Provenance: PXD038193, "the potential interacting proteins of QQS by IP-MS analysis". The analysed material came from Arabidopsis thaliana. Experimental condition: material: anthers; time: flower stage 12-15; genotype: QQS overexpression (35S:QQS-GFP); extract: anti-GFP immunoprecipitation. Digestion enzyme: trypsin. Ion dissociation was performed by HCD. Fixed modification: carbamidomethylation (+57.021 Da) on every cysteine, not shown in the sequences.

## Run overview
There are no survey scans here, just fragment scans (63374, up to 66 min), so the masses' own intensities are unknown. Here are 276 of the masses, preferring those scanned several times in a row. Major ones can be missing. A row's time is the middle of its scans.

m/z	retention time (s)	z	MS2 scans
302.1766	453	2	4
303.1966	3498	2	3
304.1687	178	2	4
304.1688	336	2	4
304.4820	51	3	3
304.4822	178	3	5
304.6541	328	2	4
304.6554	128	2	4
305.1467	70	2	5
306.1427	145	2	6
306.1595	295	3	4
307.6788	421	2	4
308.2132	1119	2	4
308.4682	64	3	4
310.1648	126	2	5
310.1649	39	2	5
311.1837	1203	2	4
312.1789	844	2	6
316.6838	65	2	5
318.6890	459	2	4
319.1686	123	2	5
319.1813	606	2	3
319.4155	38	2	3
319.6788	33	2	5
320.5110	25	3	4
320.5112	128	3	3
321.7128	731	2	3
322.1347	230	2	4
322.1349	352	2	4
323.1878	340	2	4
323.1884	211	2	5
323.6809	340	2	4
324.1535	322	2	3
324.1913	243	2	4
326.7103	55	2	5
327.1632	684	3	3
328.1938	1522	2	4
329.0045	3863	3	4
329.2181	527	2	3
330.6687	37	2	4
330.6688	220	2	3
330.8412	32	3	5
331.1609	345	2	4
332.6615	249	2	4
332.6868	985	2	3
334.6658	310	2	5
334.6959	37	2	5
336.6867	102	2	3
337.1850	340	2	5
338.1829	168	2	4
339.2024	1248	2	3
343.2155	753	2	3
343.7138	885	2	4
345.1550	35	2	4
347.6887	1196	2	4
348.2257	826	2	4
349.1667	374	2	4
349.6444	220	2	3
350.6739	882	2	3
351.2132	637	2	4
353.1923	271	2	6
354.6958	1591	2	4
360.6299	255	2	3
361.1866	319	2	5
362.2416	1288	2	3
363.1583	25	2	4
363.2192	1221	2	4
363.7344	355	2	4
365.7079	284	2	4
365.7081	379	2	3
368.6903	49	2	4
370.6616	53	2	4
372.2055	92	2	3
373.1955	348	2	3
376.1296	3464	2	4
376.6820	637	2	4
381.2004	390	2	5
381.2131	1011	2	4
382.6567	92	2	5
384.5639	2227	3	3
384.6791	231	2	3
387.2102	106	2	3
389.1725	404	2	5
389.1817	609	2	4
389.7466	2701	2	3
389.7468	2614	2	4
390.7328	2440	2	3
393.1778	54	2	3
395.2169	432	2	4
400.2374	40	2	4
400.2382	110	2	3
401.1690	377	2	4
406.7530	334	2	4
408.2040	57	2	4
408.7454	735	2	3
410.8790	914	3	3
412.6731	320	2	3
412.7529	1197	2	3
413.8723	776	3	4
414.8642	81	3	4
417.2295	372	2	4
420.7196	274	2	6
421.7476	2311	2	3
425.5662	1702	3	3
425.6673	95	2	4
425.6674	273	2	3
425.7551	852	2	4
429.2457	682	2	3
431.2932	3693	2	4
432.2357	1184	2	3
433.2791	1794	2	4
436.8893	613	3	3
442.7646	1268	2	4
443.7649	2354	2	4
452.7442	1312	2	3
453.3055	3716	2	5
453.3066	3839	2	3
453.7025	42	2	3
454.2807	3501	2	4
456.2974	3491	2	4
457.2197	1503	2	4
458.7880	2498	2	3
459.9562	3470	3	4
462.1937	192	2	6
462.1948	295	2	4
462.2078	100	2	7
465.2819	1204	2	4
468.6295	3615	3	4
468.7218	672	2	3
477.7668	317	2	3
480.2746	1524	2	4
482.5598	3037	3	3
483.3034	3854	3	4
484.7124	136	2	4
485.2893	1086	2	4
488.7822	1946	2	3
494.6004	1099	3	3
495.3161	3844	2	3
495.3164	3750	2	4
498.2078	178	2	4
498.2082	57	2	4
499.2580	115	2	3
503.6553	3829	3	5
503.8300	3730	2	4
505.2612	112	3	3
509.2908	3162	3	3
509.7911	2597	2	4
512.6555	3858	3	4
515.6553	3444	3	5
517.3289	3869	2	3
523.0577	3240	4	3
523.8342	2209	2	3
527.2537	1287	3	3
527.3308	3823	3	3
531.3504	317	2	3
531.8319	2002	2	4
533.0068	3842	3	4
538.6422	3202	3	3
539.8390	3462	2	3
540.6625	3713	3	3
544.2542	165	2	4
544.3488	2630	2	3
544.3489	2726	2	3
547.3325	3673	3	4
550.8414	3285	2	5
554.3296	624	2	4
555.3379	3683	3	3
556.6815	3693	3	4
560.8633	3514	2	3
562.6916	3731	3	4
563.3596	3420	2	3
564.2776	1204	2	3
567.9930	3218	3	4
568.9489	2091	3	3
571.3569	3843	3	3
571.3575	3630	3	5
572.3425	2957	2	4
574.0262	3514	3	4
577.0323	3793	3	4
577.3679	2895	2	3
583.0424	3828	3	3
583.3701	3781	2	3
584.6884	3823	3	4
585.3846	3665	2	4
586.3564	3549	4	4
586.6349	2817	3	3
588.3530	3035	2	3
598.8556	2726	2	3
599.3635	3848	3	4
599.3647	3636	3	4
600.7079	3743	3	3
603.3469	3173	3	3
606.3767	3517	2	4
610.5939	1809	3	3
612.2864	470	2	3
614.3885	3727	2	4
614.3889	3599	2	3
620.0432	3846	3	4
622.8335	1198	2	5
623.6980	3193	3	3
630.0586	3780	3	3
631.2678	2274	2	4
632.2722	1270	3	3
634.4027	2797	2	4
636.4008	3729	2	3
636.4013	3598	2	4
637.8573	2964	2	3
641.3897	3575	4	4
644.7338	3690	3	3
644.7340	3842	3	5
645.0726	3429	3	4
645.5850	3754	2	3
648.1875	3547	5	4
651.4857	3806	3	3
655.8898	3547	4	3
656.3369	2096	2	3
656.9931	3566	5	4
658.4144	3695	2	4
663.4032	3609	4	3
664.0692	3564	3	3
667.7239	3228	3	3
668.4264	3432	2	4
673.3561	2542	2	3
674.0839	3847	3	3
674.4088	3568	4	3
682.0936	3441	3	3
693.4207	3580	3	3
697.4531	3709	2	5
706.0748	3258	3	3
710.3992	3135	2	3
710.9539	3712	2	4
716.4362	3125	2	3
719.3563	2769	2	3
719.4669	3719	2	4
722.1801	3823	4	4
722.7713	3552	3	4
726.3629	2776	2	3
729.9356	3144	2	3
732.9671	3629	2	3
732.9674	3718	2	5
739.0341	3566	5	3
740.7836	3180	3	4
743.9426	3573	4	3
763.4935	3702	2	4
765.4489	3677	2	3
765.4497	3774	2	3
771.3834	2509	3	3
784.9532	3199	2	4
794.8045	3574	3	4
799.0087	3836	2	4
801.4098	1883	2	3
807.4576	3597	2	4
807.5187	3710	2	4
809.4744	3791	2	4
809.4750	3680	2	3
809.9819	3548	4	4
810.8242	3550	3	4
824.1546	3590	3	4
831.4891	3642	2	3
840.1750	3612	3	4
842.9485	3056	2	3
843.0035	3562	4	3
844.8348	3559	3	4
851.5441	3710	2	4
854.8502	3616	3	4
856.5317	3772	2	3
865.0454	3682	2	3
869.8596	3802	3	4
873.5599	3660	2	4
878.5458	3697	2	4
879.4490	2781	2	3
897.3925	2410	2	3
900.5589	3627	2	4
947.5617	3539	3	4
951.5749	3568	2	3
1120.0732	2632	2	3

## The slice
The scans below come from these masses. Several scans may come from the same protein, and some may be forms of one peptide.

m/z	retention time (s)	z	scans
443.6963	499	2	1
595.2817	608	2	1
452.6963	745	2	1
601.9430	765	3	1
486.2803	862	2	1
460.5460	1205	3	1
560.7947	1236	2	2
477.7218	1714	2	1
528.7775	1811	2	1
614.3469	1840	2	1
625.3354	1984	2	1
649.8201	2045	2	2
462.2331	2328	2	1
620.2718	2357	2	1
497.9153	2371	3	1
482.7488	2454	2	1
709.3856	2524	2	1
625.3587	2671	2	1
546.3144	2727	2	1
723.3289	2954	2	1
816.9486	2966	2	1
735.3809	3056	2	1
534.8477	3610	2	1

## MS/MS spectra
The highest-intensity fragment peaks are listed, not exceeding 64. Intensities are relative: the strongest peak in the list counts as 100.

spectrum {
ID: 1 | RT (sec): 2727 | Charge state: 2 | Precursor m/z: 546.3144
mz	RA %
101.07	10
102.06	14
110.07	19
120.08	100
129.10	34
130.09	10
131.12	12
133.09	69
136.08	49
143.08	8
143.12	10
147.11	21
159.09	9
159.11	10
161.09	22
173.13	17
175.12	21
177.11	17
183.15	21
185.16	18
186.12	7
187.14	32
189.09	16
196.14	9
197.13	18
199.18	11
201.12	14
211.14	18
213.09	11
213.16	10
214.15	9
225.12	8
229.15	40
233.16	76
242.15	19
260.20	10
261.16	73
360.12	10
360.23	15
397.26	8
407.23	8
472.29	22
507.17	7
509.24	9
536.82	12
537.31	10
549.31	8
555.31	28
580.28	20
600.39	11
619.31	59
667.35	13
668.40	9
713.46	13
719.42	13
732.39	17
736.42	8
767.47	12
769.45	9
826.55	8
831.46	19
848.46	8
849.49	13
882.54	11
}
Ions assigned:
* 147.11 = y1 +K
* 260.20 = y2 +L
* 407.23 = y3 +M(+15.99)
* 619.31 = y5 +PD
* 732.39 = y6 +I
* 831.46 = y7 +V
* 261.16 = b2 +FL
* 360.23 = b3 +V
* 129.10 = y1-H2O
* 130.09 = y1-NH3
* 555.31 = y5-CH4SO
* 668.40 = y6-CH4SO
* 767.47 = y7-CH4SO
* 233.16 = a2
* 360.12 = int. PDM(+15.99)
* 120.08 = F immonium
Proposed peptides:
1) FLVIPDM(+15.99)LK: very high, 99%
Protein: Small nuclear ribonucleoprotein SmD3a (SMD3A, Q9S7E6)

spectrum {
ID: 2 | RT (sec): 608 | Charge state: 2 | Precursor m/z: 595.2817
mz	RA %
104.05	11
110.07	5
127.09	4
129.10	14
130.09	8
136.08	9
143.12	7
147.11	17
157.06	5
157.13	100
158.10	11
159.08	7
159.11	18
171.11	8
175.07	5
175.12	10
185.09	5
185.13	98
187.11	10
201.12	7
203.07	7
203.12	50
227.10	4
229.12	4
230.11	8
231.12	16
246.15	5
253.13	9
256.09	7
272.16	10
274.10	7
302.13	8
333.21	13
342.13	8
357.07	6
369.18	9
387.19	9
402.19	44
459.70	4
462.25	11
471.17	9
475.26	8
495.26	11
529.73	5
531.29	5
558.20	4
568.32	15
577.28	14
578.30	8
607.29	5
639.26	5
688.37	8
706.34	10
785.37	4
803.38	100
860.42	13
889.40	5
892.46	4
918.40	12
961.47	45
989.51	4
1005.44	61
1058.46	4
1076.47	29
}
Ions assigned:
* 147.11 = y1 +K
* 333.21 = y3 +SV
* 462.25 = y4 +E
* 577.28 = y5 +D
* 803.38 = y7 +PE
* 402.19 = y7++
* 918.40 = y8 +D
* 459.70 = y8++
* 1005.44 = y9 +S
* 1076.47 = y10 +A
* 185.13 = b2 +IA
* 272.16 = b3 +S
* 387.19 = b4 +D
* 129.10 = y1-H2O
* 130.09 = y1-NH3
* 785.37 = y7-H2O
* 1058.46 = y10-H2O
* 529.73 = y10-H2O++
* 369.18 = b4-H2O
* 157.13 = a2
* 159.08 = int. AS
* 159.11 = int. SV-CO
* 187.11 = int. SV
* 203.07 = int. SD
* 227.10 = int. PE
* 256.09 = int. ASD-H2O
* 274.10 = int. ASD
* 342.13 = int. DPE
* 471.17 = int. PEDE
* 558.20 = int. PEDES
Proposed peptides:
1) IASDPEDESVK: very high, 99%
Protein: Endoplasmin homolog (HSP90-7, Q9STX5)

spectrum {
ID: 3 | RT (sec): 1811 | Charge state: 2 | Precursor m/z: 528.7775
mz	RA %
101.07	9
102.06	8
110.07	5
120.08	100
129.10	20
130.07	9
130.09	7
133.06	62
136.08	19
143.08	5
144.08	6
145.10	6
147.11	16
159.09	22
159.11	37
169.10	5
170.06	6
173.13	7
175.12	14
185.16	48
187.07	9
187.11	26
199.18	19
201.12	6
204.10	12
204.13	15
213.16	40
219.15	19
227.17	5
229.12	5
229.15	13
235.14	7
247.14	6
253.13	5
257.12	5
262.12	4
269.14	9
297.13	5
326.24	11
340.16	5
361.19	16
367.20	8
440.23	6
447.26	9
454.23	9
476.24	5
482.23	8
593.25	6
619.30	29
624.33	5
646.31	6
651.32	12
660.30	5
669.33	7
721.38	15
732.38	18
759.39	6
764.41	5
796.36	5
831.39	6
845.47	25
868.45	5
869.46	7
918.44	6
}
Ions assigned: none
Proposed peptides: no reliable match
Some peaks fit a peptide that may have been co-isolated: SVFPAVSYGK, 2+, precursor 527.78. Ions: y1 147.11, b2 187.11, y2 204.13, y3 367.20, y4 454.23, y6 624.33, y7 721.38, y8 868.45

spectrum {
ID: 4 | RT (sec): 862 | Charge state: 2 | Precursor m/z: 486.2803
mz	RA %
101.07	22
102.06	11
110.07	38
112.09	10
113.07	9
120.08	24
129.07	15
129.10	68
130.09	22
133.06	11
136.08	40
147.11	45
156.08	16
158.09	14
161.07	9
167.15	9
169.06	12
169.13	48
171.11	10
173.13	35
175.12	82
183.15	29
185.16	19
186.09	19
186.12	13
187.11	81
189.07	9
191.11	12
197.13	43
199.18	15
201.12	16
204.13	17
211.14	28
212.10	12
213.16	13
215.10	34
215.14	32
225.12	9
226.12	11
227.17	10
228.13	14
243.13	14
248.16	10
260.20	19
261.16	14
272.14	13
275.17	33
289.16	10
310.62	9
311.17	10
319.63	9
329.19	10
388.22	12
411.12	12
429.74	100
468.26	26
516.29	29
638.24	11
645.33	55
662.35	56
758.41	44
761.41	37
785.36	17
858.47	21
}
Ions assigned:
* 147.11 = y1 +K
* 261.16 = y2 +N
* 662.35 = y6
* 761.41 = y7 +V
* 858.47 = y8 +P
* 429.74 = y8++
* 211.14 = b2 +LP
* 129.10 = y1-H2O
* 130.09 = y1-NH3
* 183.15 = a2
Proposed peptides:
1) LPVSNSLNK: very high, 99%
Protein: Brefeldin A-inhibited guanine nucleotide-exchange protein 2 (BIG2, Q9LZX8)

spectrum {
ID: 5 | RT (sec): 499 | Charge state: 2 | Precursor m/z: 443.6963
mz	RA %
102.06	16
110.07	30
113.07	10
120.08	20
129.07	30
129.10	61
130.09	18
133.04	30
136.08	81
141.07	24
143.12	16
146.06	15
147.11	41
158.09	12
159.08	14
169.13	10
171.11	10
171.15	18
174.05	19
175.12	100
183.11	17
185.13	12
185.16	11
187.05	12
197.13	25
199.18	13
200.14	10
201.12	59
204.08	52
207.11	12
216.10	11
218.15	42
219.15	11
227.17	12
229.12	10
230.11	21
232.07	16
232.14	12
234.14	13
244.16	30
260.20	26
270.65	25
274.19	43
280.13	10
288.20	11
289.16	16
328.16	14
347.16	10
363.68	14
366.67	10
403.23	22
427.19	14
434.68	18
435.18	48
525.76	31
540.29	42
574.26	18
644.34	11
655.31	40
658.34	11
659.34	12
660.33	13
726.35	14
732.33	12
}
Ions assigned:
* 175.12 = y1 +R
* 274.19 = y2 +V
* 403.23 = y3 +E
* 540.29 = y4 +H
* 270.65 = y4++
* 655.31 = y5 +D
* 328.16 = y5++
* 726.35 = y6 +A
* 363.68 = y6++
* 232.07 = b2 +CA
* 158.09 = y1-NH3
* 133.04 = a1
* 204.08 = a2
* 434.68 = prec-H2O++
* 435.18 = prec-NH3++
* 102.06 = E immonium
* 110.07 = H immonium
Proposed peptides:
1) CADHEVR: very high, 99%
Protein: Small ribosomal subunit protein eS12z (RPS12A, Q9S9P1)

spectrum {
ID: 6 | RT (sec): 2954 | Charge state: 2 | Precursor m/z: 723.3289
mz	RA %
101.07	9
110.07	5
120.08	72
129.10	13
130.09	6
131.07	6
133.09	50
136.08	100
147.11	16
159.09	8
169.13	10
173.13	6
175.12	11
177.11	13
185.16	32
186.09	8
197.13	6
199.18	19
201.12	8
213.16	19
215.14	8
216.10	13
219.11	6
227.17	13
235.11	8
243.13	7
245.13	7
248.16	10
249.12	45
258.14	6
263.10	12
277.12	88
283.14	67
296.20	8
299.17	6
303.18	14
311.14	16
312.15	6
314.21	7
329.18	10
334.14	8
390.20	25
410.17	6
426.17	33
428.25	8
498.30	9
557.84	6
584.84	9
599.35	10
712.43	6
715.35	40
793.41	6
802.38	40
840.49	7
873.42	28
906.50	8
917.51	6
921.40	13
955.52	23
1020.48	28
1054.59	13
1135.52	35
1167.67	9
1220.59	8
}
Ions assigned:
* 175.12 = y1 +R
* 303.18 = y2 +Q
* 715.35 = y5 +PWE
* 802.38 = y6 +S
* 873.42 = y7 +A
* 1020.48 = y8 +F
* 1135.52 = y9 +D
* 311.14 = b2 +YF
* 426.17 = b3 +D
* 283.14 = a2
* 219.11 = int. FA
* 235.11 = int. FD-CO
* 263.10 = int. FD
* 334.14 = int. DFA
* 410.17 = int. FDF
* 101.07 = Q immonium
* 120.08 = F immonium
* 136.08 = Y immonium
* 159.09 = W immonium
Proposed peptides:
1) YFDFASPWEQR: very high, 99%
Protein: NADH dehydrogenase [ubiquinone] iron-sulfur protein 3 (NAD9, Q95748)

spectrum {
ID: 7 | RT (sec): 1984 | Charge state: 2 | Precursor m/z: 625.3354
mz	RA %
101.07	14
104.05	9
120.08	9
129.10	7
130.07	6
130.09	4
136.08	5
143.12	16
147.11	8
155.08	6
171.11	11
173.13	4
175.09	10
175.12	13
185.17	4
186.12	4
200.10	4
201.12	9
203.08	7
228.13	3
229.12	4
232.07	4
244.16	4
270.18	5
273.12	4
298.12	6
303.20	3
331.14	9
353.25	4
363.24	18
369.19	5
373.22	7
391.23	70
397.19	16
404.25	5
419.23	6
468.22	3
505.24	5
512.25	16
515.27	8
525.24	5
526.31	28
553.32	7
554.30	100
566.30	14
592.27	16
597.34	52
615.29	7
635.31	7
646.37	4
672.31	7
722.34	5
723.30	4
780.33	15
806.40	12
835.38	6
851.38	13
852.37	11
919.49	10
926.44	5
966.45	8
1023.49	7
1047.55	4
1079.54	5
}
Ions assigned:
* 147.11 = y1 +K
* 303.20 = y3 +GV
* 404.25 = y4 +T
* 646.37 = y6 +EL
* 806.40 = y7 +C
* 919.49 = y8 +L
* 203.08 = b2 +MA
* 129.10 = y1-H2O
* 130.09 = y1-NH3
* 175.09 = a2
* 104.05 = M immonium
Proposed peptides:
1) MAKLCELTGVK: high, 90%
Protein: a variant or close relative of hypothetical protein (AT9943_LOCUS7852, A0A7G2EEC1)

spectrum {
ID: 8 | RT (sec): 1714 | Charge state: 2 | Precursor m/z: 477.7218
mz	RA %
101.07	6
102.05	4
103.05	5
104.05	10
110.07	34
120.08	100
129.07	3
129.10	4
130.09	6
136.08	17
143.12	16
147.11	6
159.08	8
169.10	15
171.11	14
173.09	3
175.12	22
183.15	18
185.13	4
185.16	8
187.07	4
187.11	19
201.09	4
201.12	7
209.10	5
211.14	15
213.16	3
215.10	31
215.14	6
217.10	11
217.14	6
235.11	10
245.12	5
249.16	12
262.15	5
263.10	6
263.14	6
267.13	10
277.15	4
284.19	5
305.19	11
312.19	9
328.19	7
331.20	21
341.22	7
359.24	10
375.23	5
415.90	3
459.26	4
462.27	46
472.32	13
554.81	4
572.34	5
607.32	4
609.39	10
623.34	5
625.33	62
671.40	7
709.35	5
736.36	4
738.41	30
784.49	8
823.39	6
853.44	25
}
Ions assigned:
* 175.12 = y1 +R
* 736.36 = y6
* 823.39 = y7 +S
* 104.05 = M immonium
* 120.08 = F immonium
Proposed peptides:
1) MSADDFIR: high, 90%
Protein: Brefeldin A-inhibited guanine nucleotide-exchange protein 2 (BIG2, Q9LZX8)
Another precursor seems to contribute: VDIYSLSR, 2+, precursor 476.76. Ions: b2 215.10, y2 262.15, b3 328.19, y3 375.23, y4 462.27, y5 625.33, y6 738.41, y7 853.44

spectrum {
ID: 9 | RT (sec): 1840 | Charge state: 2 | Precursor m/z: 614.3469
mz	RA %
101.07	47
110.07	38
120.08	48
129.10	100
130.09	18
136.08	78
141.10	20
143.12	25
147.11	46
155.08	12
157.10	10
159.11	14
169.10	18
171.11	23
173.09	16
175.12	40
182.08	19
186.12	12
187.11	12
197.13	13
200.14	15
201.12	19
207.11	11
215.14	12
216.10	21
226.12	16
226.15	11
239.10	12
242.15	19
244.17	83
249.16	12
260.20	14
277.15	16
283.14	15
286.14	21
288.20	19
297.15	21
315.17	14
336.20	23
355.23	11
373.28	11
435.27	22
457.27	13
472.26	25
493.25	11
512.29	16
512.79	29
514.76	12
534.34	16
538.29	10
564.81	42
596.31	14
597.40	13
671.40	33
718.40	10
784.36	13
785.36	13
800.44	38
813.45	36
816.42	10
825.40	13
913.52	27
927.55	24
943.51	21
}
Ions assigned:
* 175.12 = y1 +R
* 288.20 = y2 +I
* 435.27 = y3 +F
* 534.34 = y4 +V
* 671.40 = y5 +H
* 336.20 = y5++
* 800.44 = y6 +E
* 913.52 = y7 +L
* 457.27 = y7++
* 564.81 = y9++ +SQ
* 187.11 = b2 +VS
* 315.17 = b3 +Q
* 512.29 = y8-H2O++
* 512.79 = y8-NH3++
* 169.10 = b2-H2O
* 297.15 = b3-H2O
* 159.11 = a2
* 101.07 = Q immonium
* 110.07 = H immonium
* 120.08 = F immonium
Proposed peptides:
1) VSQLEHVFIR: very high, 99%
Protein: Small nuclear ribonucleoprotein SmD3a (SMD3A, Q9S7E6) (or a close relative)

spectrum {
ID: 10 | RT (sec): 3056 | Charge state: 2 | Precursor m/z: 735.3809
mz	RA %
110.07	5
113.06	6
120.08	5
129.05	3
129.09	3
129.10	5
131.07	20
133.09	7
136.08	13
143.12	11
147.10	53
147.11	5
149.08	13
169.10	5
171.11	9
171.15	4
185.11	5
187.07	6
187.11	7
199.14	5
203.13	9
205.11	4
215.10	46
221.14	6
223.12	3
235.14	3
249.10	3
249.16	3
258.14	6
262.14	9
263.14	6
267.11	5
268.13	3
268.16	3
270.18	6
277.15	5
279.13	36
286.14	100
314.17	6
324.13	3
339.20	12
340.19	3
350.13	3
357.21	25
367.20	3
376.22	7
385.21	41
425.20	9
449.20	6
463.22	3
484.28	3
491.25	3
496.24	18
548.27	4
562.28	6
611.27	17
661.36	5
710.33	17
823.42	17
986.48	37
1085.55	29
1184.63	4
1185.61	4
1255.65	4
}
Ions assigned:
* 147.11 = y1 +K
* 262.14 = y2 +D
* 425.20 = y3 +Y
* 496.24 = y4 +A
* 611.27 = y5 +D
* 710.33 = y6 +V
* 823.42 = y7 +L
* 986.48 = y8 +Y
* 1085.55 = y9 +V
* 1184.63 = y10 +V
* 1255.65 = y11 +A
* 215.10 = b2 +VD
* 286.14 = b3 +A
* 385.21 = b4 +V
* 484.28 = b5 +V
* 129.10 = y1-H2O
* 268.13 = b3-H2O
* 367.20 = b4-H2O
* 187.11 = a2
* 258.14 = a3
* 357.21 = a4
* 143.12 = int. AV-CO
* 171.11 = int. AV
* 171.15 = int. VV-CO
* 187.07 = int. DA
* 199.14 = int. VV
* 235.14 = int. VY-CO
* 249.16 = int. YL-CO
* 263.14 = int. VY
* 270.18 = int. AVV
* 277.15 = int. YL
* 350.13 = int. DAY
* 376.22 = int. VYL
* 449.20 = int. VDAY
* 491.25 = int. YLVD
* 136.08 = Y immonium
Proposed peptides:
1) VDAVVYLVDAYDK: very high, 99%
Protein: Small COPII coat GTPase SAR1B (SAR1B, Q01474) (or a close relative)

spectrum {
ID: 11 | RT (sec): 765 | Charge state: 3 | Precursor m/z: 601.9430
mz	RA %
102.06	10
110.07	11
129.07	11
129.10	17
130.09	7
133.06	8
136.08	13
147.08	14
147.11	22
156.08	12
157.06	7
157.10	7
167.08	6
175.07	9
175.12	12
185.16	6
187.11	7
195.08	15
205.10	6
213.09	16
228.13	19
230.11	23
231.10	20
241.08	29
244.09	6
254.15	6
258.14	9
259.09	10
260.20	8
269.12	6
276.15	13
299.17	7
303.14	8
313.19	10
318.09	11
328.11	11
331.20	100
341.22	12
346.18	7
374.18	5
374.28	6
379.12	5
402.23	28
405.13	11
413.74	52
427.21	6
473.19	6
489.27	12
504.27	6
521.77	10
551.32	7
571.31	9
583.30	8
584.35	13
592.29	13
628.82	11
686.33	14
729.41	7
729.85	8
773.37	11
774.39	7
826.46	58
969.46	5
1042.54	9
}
Ions assigned:
* 147.11 = y1 +K
* 276.15 = y2 +E
* 504.27 = y4 +VE
* 729.41 = y6 +PK
* 826.46 = y7 +P
* 413.74 = y7++
* 1042.54 = y9 +TD
* 521.77 = y9++
* 571.31 = y10++ +V
* 628.82 = y11++ +D
* 686.33 = y12++ +D
* 729.85 = y13++ +S
* 773.37 = y14++ +S
* 259.09 = b2 +EE
* 129.10 = y1-H2O
* 130.09 = y1-NH3
* 258.14 = y2-H2O
* 241.08 = b2-H2O
* 328.11 = b3-H2O
* 102.06 = a1
* 231.10 = a2
* 318.09 = int. SDD
* 405.13 = int. SSDD
* 551.32 = int. PPKVE
Proposed peptides:
1) EESSDDVTDPPKVEEK: very high, 99%
Protein: Endoplasmin homolog (HSP90-7, Q9STX5)

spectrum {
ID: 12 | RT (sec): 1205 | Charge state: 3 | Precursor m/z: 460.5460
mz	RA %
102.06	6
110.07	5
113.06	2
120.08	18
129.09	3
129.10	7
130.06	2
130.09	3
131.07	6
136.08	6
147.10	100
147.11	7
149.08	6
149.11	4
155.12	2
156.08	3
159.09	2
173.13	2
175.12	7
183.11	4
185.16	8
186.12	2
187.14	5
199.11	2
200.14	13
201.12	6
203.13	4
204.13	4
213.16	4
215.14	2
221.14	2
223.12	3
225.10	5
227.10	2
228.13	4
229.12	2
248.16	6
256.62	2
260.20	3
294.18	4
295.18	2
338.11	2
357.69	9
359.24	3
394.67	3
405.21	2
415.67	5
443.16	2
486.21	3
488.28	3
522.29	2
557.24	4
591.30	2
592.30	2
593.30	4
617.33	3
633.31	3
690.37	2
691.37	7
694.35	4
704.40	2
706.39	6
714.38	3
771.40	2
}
Ions assigned:
* 147.11 = y1 +K
* 294.18 = y2 +F
* 522.29 = y4 +VE
* 694.35 = y6 +GD
* 225.10 = b2 +SH
* 486.21 = b4 +FN
* 557.24 = b5 +A
* 129.10 = y1-H2O
* 130.09 = y1-NH3
* 405.21 = y3-H2O
* 102.06 = E immonium
* 110.07 = H immonium
* 120.08 = F immonium
Proposed peptides:
1) SHFNAEGDVEFK: high, 95%
Protein: Endoplasmin homolog (HSP90-7, Q9STX5)

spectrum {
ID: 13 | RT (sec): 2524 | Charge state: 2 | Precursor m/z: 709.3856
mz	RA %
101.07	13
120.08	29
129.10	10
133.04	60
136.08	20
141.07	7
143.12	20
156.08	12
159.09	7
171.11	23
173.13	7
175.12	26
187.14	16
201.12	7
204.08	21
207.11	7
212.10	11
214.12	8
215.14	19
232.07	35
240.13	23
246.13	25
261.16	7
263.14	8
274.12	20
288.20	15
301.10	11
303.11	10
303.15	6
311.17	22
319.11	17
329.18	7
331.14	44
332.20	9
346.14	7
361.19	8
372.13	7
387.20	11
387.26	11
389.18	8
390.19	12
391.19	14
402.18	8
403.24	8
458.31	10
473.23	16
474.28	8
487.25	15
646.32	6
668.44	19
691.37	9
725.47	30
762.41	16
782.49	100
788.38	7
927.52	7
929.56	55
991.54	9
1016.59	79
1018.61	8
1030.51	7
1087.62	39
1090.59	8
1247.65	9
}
Ions assigned:
* 175.12 = y1 +R
* 288.20 = y2 +I
* 387.26 = y3 +V
* 458.31 = y4 +A
* 668.44 = y6 +PI
* 725.47 = y7 +G
* 782.49 = y8 +G
* 929.56 = y9 +F
* 1016.59 = y10 +S
* 1087.62 = y11 +A
* 1247.65 = y12 +C
* 171.11 = b2 +VA
* 331.14 = b3 +C
* 402.18 = b4 +A
* 143.12 = a2
* 303.15 = a3
* 204.08 = int. AC-CO
* 212.10 = int. GGP
* 232.07 = int. AC
* 301.10 = int. CAS-H2O
* 303.11 = int. ACA
* 319.11 = int. CAS
* 120.08 = F immonium
* 133.04 = C(cam) immonium
Proposed peptides:
1) VACASFGGPIAVIR: very high, 99%
Protein: Protein VACUOLELESS1 (VCL1, Q93VQ0)

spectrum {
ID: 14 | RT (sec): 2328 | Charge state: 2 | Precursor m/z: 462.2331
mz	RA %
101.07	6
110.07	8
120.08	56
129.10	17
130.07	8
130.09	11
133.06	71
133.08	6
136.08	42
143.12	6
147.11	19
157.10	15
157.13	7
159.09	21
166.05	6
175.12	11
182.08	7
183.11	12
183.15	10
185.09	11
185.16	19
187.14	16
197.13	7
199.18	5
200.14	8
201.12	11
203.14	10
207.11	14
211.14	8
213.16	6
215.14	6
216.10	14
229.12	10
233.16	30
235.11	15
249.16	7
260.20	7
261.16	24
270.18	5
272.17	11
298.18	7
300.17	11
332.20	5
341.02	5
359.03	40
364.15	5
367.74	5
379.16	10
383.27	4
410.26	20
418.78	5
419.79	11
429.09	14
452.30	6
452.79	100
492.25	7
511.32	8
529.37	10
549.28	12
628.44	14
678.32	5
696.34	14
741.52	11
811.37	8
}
Ions assigned:
* 133.06 = y1 +N
* 300.17 = b2 +WL
* 678.32 = b5 +SQY
* 229.12 = y2-NH3
* 272.17 = a2
* 101.07 = Q immonium
* 136.08 = Y immonium
* 159.09 = W immonium
Proposed peptides:
1) WLSQYIN: high, 90%
Protein: Small COPII coat GTPase SAR1B (SAR1B, Q01474)

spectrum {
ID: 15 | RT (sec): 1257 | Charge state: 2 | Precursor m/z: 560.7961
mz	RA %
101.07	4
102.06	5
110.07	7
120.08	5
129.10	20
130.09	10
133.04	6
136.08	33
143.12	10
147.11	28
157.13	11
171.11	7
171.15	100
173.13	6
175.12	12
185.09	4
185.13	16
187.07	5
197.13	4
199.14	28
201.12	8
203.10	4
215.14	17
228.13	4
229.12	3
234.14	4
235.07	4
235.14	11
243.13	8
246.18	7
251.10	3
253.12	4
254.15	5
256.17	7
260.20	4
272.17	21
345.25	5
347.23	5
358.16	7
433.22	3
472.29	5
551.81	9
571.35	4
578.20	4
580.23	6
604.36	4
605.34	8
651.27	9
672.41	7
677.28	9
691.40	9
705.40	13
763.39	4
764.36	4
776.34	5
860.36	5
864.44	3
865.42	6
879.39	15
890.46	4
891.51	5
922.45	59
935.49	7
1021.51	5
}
Ions assigned:
* 147.11 = y1 +K
* 246.18 = y2 +V
* 345.25 = y3 +V
* 705.40 = y6 +SCL
* 865.42 = y7 +C
* 433.22 = y7++
* 922.45 = y8 +G
* 1021.51 = y9 +V
* 199.14 = b2 +VV
* 256.17 = b3 +G
* 776.34 = b7
* 129.10 = y1-H2O
* 130.09 = y1-NH3
* 171.15 = a2
* 133.04 = C(cam) immonium
Proposed peptides:
1) VVGCSCLVVK: very high, 99%
Protein: Small ribosomal subunit protein eS12z (RPS12A, Q9S9P1)

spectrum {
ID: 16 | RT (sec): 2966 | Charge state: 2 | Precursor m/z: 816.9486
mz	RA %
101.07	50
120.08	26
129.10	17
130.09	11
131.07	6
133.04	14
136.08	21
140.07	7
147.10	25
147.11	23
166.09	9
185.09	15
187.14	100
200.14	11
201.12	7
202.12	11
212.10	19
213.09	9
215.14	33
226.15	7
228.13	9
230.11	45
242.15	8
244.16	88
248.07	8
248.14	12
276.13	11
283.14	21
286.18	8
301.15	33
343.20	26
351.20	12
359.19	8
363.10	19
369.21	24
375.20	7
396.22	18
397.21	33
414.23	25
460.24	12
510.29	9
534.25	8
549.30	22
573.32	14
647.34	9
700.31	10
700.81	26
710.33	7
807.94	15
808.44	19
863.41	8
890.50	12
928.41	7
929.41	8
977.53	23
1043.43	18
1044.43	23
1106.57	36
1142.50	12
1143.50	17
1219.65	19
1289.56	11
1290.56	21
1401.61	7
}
Ions assigned:
* 147.11 = y1 +K
* 244.16 = y2 +P
* 359.19 = y3 +D
* 460.24 = y4 +T
* 573.32 = y5 +L
* 890.50 = y8 +GFI
* 977.53 = y9 +S
* 1106.57 = y10 +E
* 1219.65 = y11 +I
* 230.11 = b2 +QT
* 301.15 = b3 +A
* 414.23 = b4 +L
* 129.10 = y1-H2O
* 130.09 = y1-NH3
* 226.15 = y2-H2O
* 212.10 = b2-H2O
* 213.09 = b2-NH3
* 283.14 = b3-H2O
* 396.22 = b4-H2O
* 397.21 = b4-NH3
* 510.29 = b5-NH3
* 101.07 = a1
* 202.12 = a2
* 807.94 = prec-H2O++
* 187.14 = int. LT-CO
* 215.14 = int. LT
* 286.18 = int. TAL
* 120.08 = F immonium
* 808.44 = prec-H2O++ isotope
Proposed peptides:
1) QTALIESGFILTDPK: low, 50%
2) QTALIESGFLLTDPK: low, 50%
I/L variants: identical fragment masses.
Protein: Endoplasmin homolog (HSP90-7, Q9STX5)

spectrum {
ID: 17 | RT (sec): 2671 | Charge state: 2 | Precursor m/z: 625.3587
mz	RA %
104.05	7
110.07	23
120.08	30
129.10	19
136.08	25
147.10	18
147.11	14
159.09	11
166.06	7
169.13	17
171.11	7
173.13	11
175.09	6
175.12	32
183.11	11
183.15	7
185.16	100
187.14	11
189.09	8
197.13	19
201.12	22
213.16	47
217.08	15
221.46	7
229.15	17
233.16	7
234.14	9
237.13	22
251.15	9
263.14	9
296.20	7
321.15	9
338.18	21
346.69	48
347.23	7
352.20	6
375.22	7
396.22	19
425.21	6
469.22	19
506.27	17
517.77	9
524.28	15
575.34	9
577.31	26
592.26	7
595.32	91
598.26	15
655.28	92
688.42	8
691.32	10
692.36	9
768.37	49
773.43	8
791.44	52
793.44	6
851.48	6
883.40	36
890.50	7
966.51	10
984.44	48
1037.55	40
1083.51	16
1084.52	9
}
Ions assigned:
* 147.11 = y1 +K
* 234.14 = y2 +S
* 347.23 = y3 +I
* 575.34 = y5 +EV
* 688.42 = y6 +I
* 851.48 = y7 +Y
* 966.51 = y8 +D
* 1037.55 = y9 +A
* 213.16 = b2 +LV
* 129.10 = y1-H2O
* 185.16 = a2
* 136.08 = Y immonium
Proposed peptides:
1) LVADYIEVISK: high, 95%
Protein: Endoplasmin homolog (HSP90-7, Q9STX5)

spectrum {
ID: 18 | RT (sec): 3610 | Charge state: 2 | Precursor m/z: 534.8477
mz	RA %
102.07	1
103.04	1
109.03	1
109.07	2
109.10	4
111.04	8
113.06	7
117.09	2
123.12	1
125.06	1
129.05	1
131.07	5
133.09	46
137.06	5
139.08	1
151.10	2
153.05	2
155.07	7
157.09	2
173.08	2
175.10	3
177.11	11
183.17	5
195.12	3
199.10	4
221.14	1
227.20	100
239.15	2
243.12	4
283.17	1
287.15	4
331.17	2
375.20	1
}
Ions assigned: none
Proposed peptides: no confident match

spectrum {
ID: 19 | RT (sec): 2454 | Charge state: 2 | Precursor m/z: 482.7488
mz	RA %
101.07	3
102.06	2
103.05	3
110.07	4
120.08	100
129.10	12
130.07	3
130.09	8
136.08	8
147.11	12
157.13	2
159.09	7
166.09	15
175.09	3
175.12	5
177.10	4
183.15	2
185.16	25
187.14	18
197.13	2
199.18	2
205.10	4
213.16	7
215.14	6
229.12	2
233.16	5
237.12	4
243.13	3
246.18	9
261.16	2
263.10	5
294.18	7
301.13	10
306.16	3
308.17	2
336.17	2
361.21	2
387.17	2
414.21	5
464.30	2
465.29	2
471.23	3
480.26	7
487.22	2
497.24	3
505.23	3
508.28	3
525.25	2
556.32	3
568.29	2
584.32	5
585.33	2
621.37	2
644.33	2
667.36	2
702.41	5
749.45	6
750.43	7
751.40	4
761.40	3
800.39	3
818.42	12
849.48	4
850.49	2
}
Ions assigned:
* 166.09 = y1 +F
* 301.13 = b2 +YH
* 414.21 = b3 +L
* 471.23 = b4 +G
* 584.32 = b5 +L
* 263.10 = y2-NH3
* 556.32 = a5
* 308.17 = int. HLG
* 110.07 = H immonium
* 120.08 = F immonium
* 136.08 = Y immonium
Proposed peptides:
1) YHLGLTNF: moderate, 65%
Protein: Small COPII coat GTPase SAR1B (SAR1B, Q01474), if the peptide is right

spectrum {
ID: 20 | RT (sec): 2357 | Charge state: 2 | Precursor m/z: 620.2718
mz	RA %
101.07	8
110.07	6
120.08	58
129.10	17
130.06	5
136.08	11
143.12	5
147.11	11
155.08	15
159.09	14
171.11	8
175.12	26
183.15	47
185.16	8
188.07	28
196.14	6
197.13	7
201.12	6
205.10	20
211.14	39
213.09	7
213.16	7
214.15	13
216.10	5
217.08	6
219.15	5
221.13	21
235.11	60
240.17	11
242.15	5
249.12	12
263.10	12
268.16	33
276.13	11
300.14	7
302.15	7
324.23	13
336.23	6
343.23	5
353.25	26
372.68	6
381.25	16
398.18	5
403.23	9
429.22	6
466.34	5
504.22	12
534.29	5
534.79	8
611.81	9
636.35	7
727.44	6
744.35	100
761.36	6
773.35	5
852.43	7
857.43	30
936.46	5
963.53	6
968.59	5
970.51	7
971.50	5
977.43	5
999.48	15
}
Ions assigned:
* 205.10 = y1 +W
* 276.13 = y2 +A
* 504.22 = y4 +PM
* 761.36 = y6 +EK
* 977.43 = y8 +TD
* 263.10 = b2 +DF
* 235.11 = a2
* 300.14 = int. PMA
* 120.08 = F immonium
* 159.09 = W immonium
Proposed peptides:
1) DFTDEKPMAW: moderate, 75%
Protein: Endoplasmin homolog (HSP90-7, Q9STX5), if the peptide is right

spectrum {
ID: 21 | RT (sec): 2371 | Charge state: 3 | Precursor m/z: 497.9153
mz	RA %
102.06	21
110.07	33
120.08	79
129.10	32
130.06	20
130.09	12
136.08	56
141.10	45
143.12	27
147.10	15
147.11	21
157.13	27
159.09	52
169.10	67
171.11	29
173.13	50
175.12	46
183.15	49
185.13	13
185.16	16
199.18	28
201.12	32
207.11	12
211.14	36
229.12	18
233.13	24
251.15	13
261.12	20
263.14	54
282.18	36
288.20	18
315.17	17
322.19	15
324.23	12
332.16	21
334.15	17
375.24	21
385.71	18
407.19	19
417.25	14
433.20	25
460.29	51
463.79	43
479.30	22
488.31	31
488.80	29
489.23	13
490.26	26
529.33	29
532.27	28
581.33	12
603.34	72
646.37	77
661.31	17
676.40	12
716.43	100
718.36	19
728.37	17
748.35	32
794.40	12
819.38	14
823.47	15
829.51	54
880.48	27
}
Ions assigned:
* 175.12 = y1 +R
* 288.20 = y2 +L
* 417.25 = y3 +E
* 532.27 = y4 +D
* 661.31 = y5 +E
* 748.35 = y6 +S
* 819.38 = y7 +A
* 229.12 = b2 +ID
* 201.12 = a2
* 102.06 = E immonium
* 136.08 = Y immonium
Proposed peptides:
1) IDIPYAASEDELR: high, 90%
Protein: Small COPII coat GTPase SAR1B (SAR1B, Q01474) (or a close relative)

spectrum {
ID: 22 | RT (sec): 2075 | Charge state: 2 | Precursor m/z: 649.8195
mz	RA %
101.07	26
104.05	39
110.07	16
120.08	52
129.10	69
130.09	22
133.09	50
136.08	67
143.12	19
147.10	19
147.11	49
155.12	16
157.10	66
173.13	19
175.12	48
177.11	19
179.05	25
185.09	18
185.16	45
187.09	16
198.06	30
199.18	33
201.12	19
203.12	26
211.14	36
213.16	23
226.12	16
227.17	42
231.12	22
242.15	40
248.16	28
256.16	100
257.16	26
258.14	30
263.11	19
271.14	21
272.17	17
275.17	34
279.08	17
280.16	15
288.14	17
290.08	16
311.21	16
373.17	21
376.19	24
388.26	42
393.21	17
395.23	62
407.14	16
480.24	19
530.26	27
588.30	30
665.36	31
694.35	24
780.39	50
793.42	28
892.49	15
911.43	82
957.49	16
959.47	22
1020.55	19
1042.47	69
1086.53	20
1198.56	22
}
Ions assigned:
* 147.11 = y1 +K
* 248.16 = y2 +T
* 395.23 = y3 +F
* 665.36 = y6 +NGV
* 780.39 = y7 +D
* 911.43 = y8 +M
* 1042.47 = y9 +M
* 1198.56 = y11 +GV
* 157.10 = b2 +VG
* 256.16 = b3 +V
* 130.09 = y1-NH3
* 129.10 = a2
* 271.14 = int. NGV
* 288.14 = int. GVM
* 104.05 = M immonium
* 120.08 = F immonium
Proposed peptides:
1) VGVMMDNGVFTK selected as M+1: high, 90%
Protein: Flavonol-3-O-rhamnosyltransferase (UGT78D1, Q9S9P6)

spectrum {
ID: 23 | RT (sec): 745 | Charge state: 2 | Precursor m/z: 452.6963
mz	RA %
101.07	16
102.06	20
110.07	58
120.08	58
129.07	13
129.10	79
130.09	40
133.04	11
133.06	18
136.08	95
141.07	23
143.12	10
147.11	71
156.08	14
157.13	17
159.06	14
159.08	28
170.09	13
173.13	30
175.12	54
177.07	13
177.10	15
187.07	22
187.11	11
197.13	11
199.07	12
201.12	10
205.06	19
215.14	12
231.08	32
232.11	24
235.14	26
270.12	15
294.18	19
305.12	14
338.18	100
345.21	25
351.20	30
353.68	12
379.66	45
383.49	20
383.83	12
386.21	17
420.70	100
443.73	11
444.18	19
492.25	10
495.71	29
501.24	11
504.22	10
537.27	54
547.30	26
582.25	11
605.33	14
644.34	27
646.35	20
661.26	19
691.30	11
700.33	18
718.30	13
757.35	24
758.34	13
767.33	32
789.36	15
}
Ions assigned:
* 147.11 = y1 +K
* 294.18 = y2 +F
* 351.20 = y3 +G
* 537.27 = y5 +GE
* 700.33 = y6 +Y
* 757.35 = y7 +G
* 205.06 = b2 +M(+15.99)G
* 129.10 = y1-H2O
* 130.09 = y1-NH3
* 232.11 = y4-NH3++
* 141.07 = b2-CH4SO
* 177.07 = a2
* 420.70 = prec-CH4SO++
* 444.18 = prec-NH3++
* 102.06 = E immonium
* 120.08 = F immonium
* 136.08 = Y immonium
Proposed peptides:
1) M(+15.99)GYGEGFK: very high, 99%
Protein: Small COPII coat GTPase SAR1B (SAR1B, Q01474) (or a close relative)

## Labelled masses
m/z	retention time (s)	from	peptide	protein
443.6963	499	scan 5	CADHEVR	RPS12A
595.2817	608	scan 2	IASDPEDESVK	HSP90-7
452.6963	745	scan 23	M(+15.99)GYGEGFK	SAR1B (or a close relative)
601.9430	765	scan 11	EESSDDVTDPPKVEEK	HSP90-7
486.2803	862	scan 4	LPVSNSLNK	BIG2
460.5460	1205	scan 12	SHFNAEGDVEFK	HSP90-7
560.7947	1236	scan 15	VVGCSCLVVK	RPS12A
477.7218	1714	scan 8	MSADDFIR	BIG2
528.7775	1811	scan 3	not assigned	-
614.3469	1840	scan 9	VSQLEHVFIR	SMD3A (or a close relative)
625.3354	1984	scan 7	MAKLCELTGVK	a variant or close relative of hypothetical protein (A0A7G2EEC1)
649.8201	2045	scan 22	VGVMMDNGVFTK selected as M+1	UGT78D1
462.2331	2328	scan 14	WLSQYIN	SAR1B
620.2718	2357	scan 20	DFTDEKPMAW (uncertain)	HSP90-7, if the peptide is right
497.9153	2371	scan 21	IDIPYAASEDELR	SAR1B (or a close relative)
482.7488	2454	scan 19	YHLGLTNF (uncertain)	SAR1B, if the peptide is right
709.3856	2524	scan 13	VACASFGGPIAVIR	VCL1
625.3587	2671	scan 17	LVADYIEVISK	HSP90-7
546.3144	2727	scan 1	FLVIPDM(+15.99)LK	SMD3A
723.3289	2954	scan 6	YFDFASPWEQR	NAD9
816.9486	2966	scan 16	QTALIESGFILTDPK (I or L uncertain)	HSP90-7
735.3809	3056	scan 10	VDAVVYLVDAYDK	SAR1B (or a close relative)
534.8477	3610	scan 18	not assigned	-

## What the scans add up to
- Scans 1 and 9: 2 peptides of Small nuclear ribonucleoprotein SmD3a (SMD3A, Q9S7E6). These scans cover residues 57-66 and 72-80 of its 128 residues. 1 of the peptides could also come from a close relative.
- Scans 2, 11, 12, 16 and 17: 5 peptides of Endoplasmin homolog (HSP90-7, Q9STX5). These scans cover residues 31-46, 204-214, 380-391, 724-734 and 742-756 of its 823 residues. Scan 20 may belong here too.
- Scans 4 and 8: 2 peptides of Brefeldin A-inhibited guanine nucleotide-exchange protein 2 (BIG2, Q9LZX8). These scans cover residues 560-568 and 764-771 of its 1793 residues.
- Scans 5 and 15: 2 peptides of Small ribosomal subunit protein eS12z (RPS12A, Q9S9P1). These scans cover residues 82-88 and 116-125 of its 144 residues.
- Scans 10, 14, 21 and 23: 4 peptides of Small COPII coat GTPase SAR1B (SAR1B, Q01474). These scans cover residues 88-100, 131-143 and 179-193 of its 193 residues. 3 of the peptides could also come from a close relative. Scan 19 may belong here too.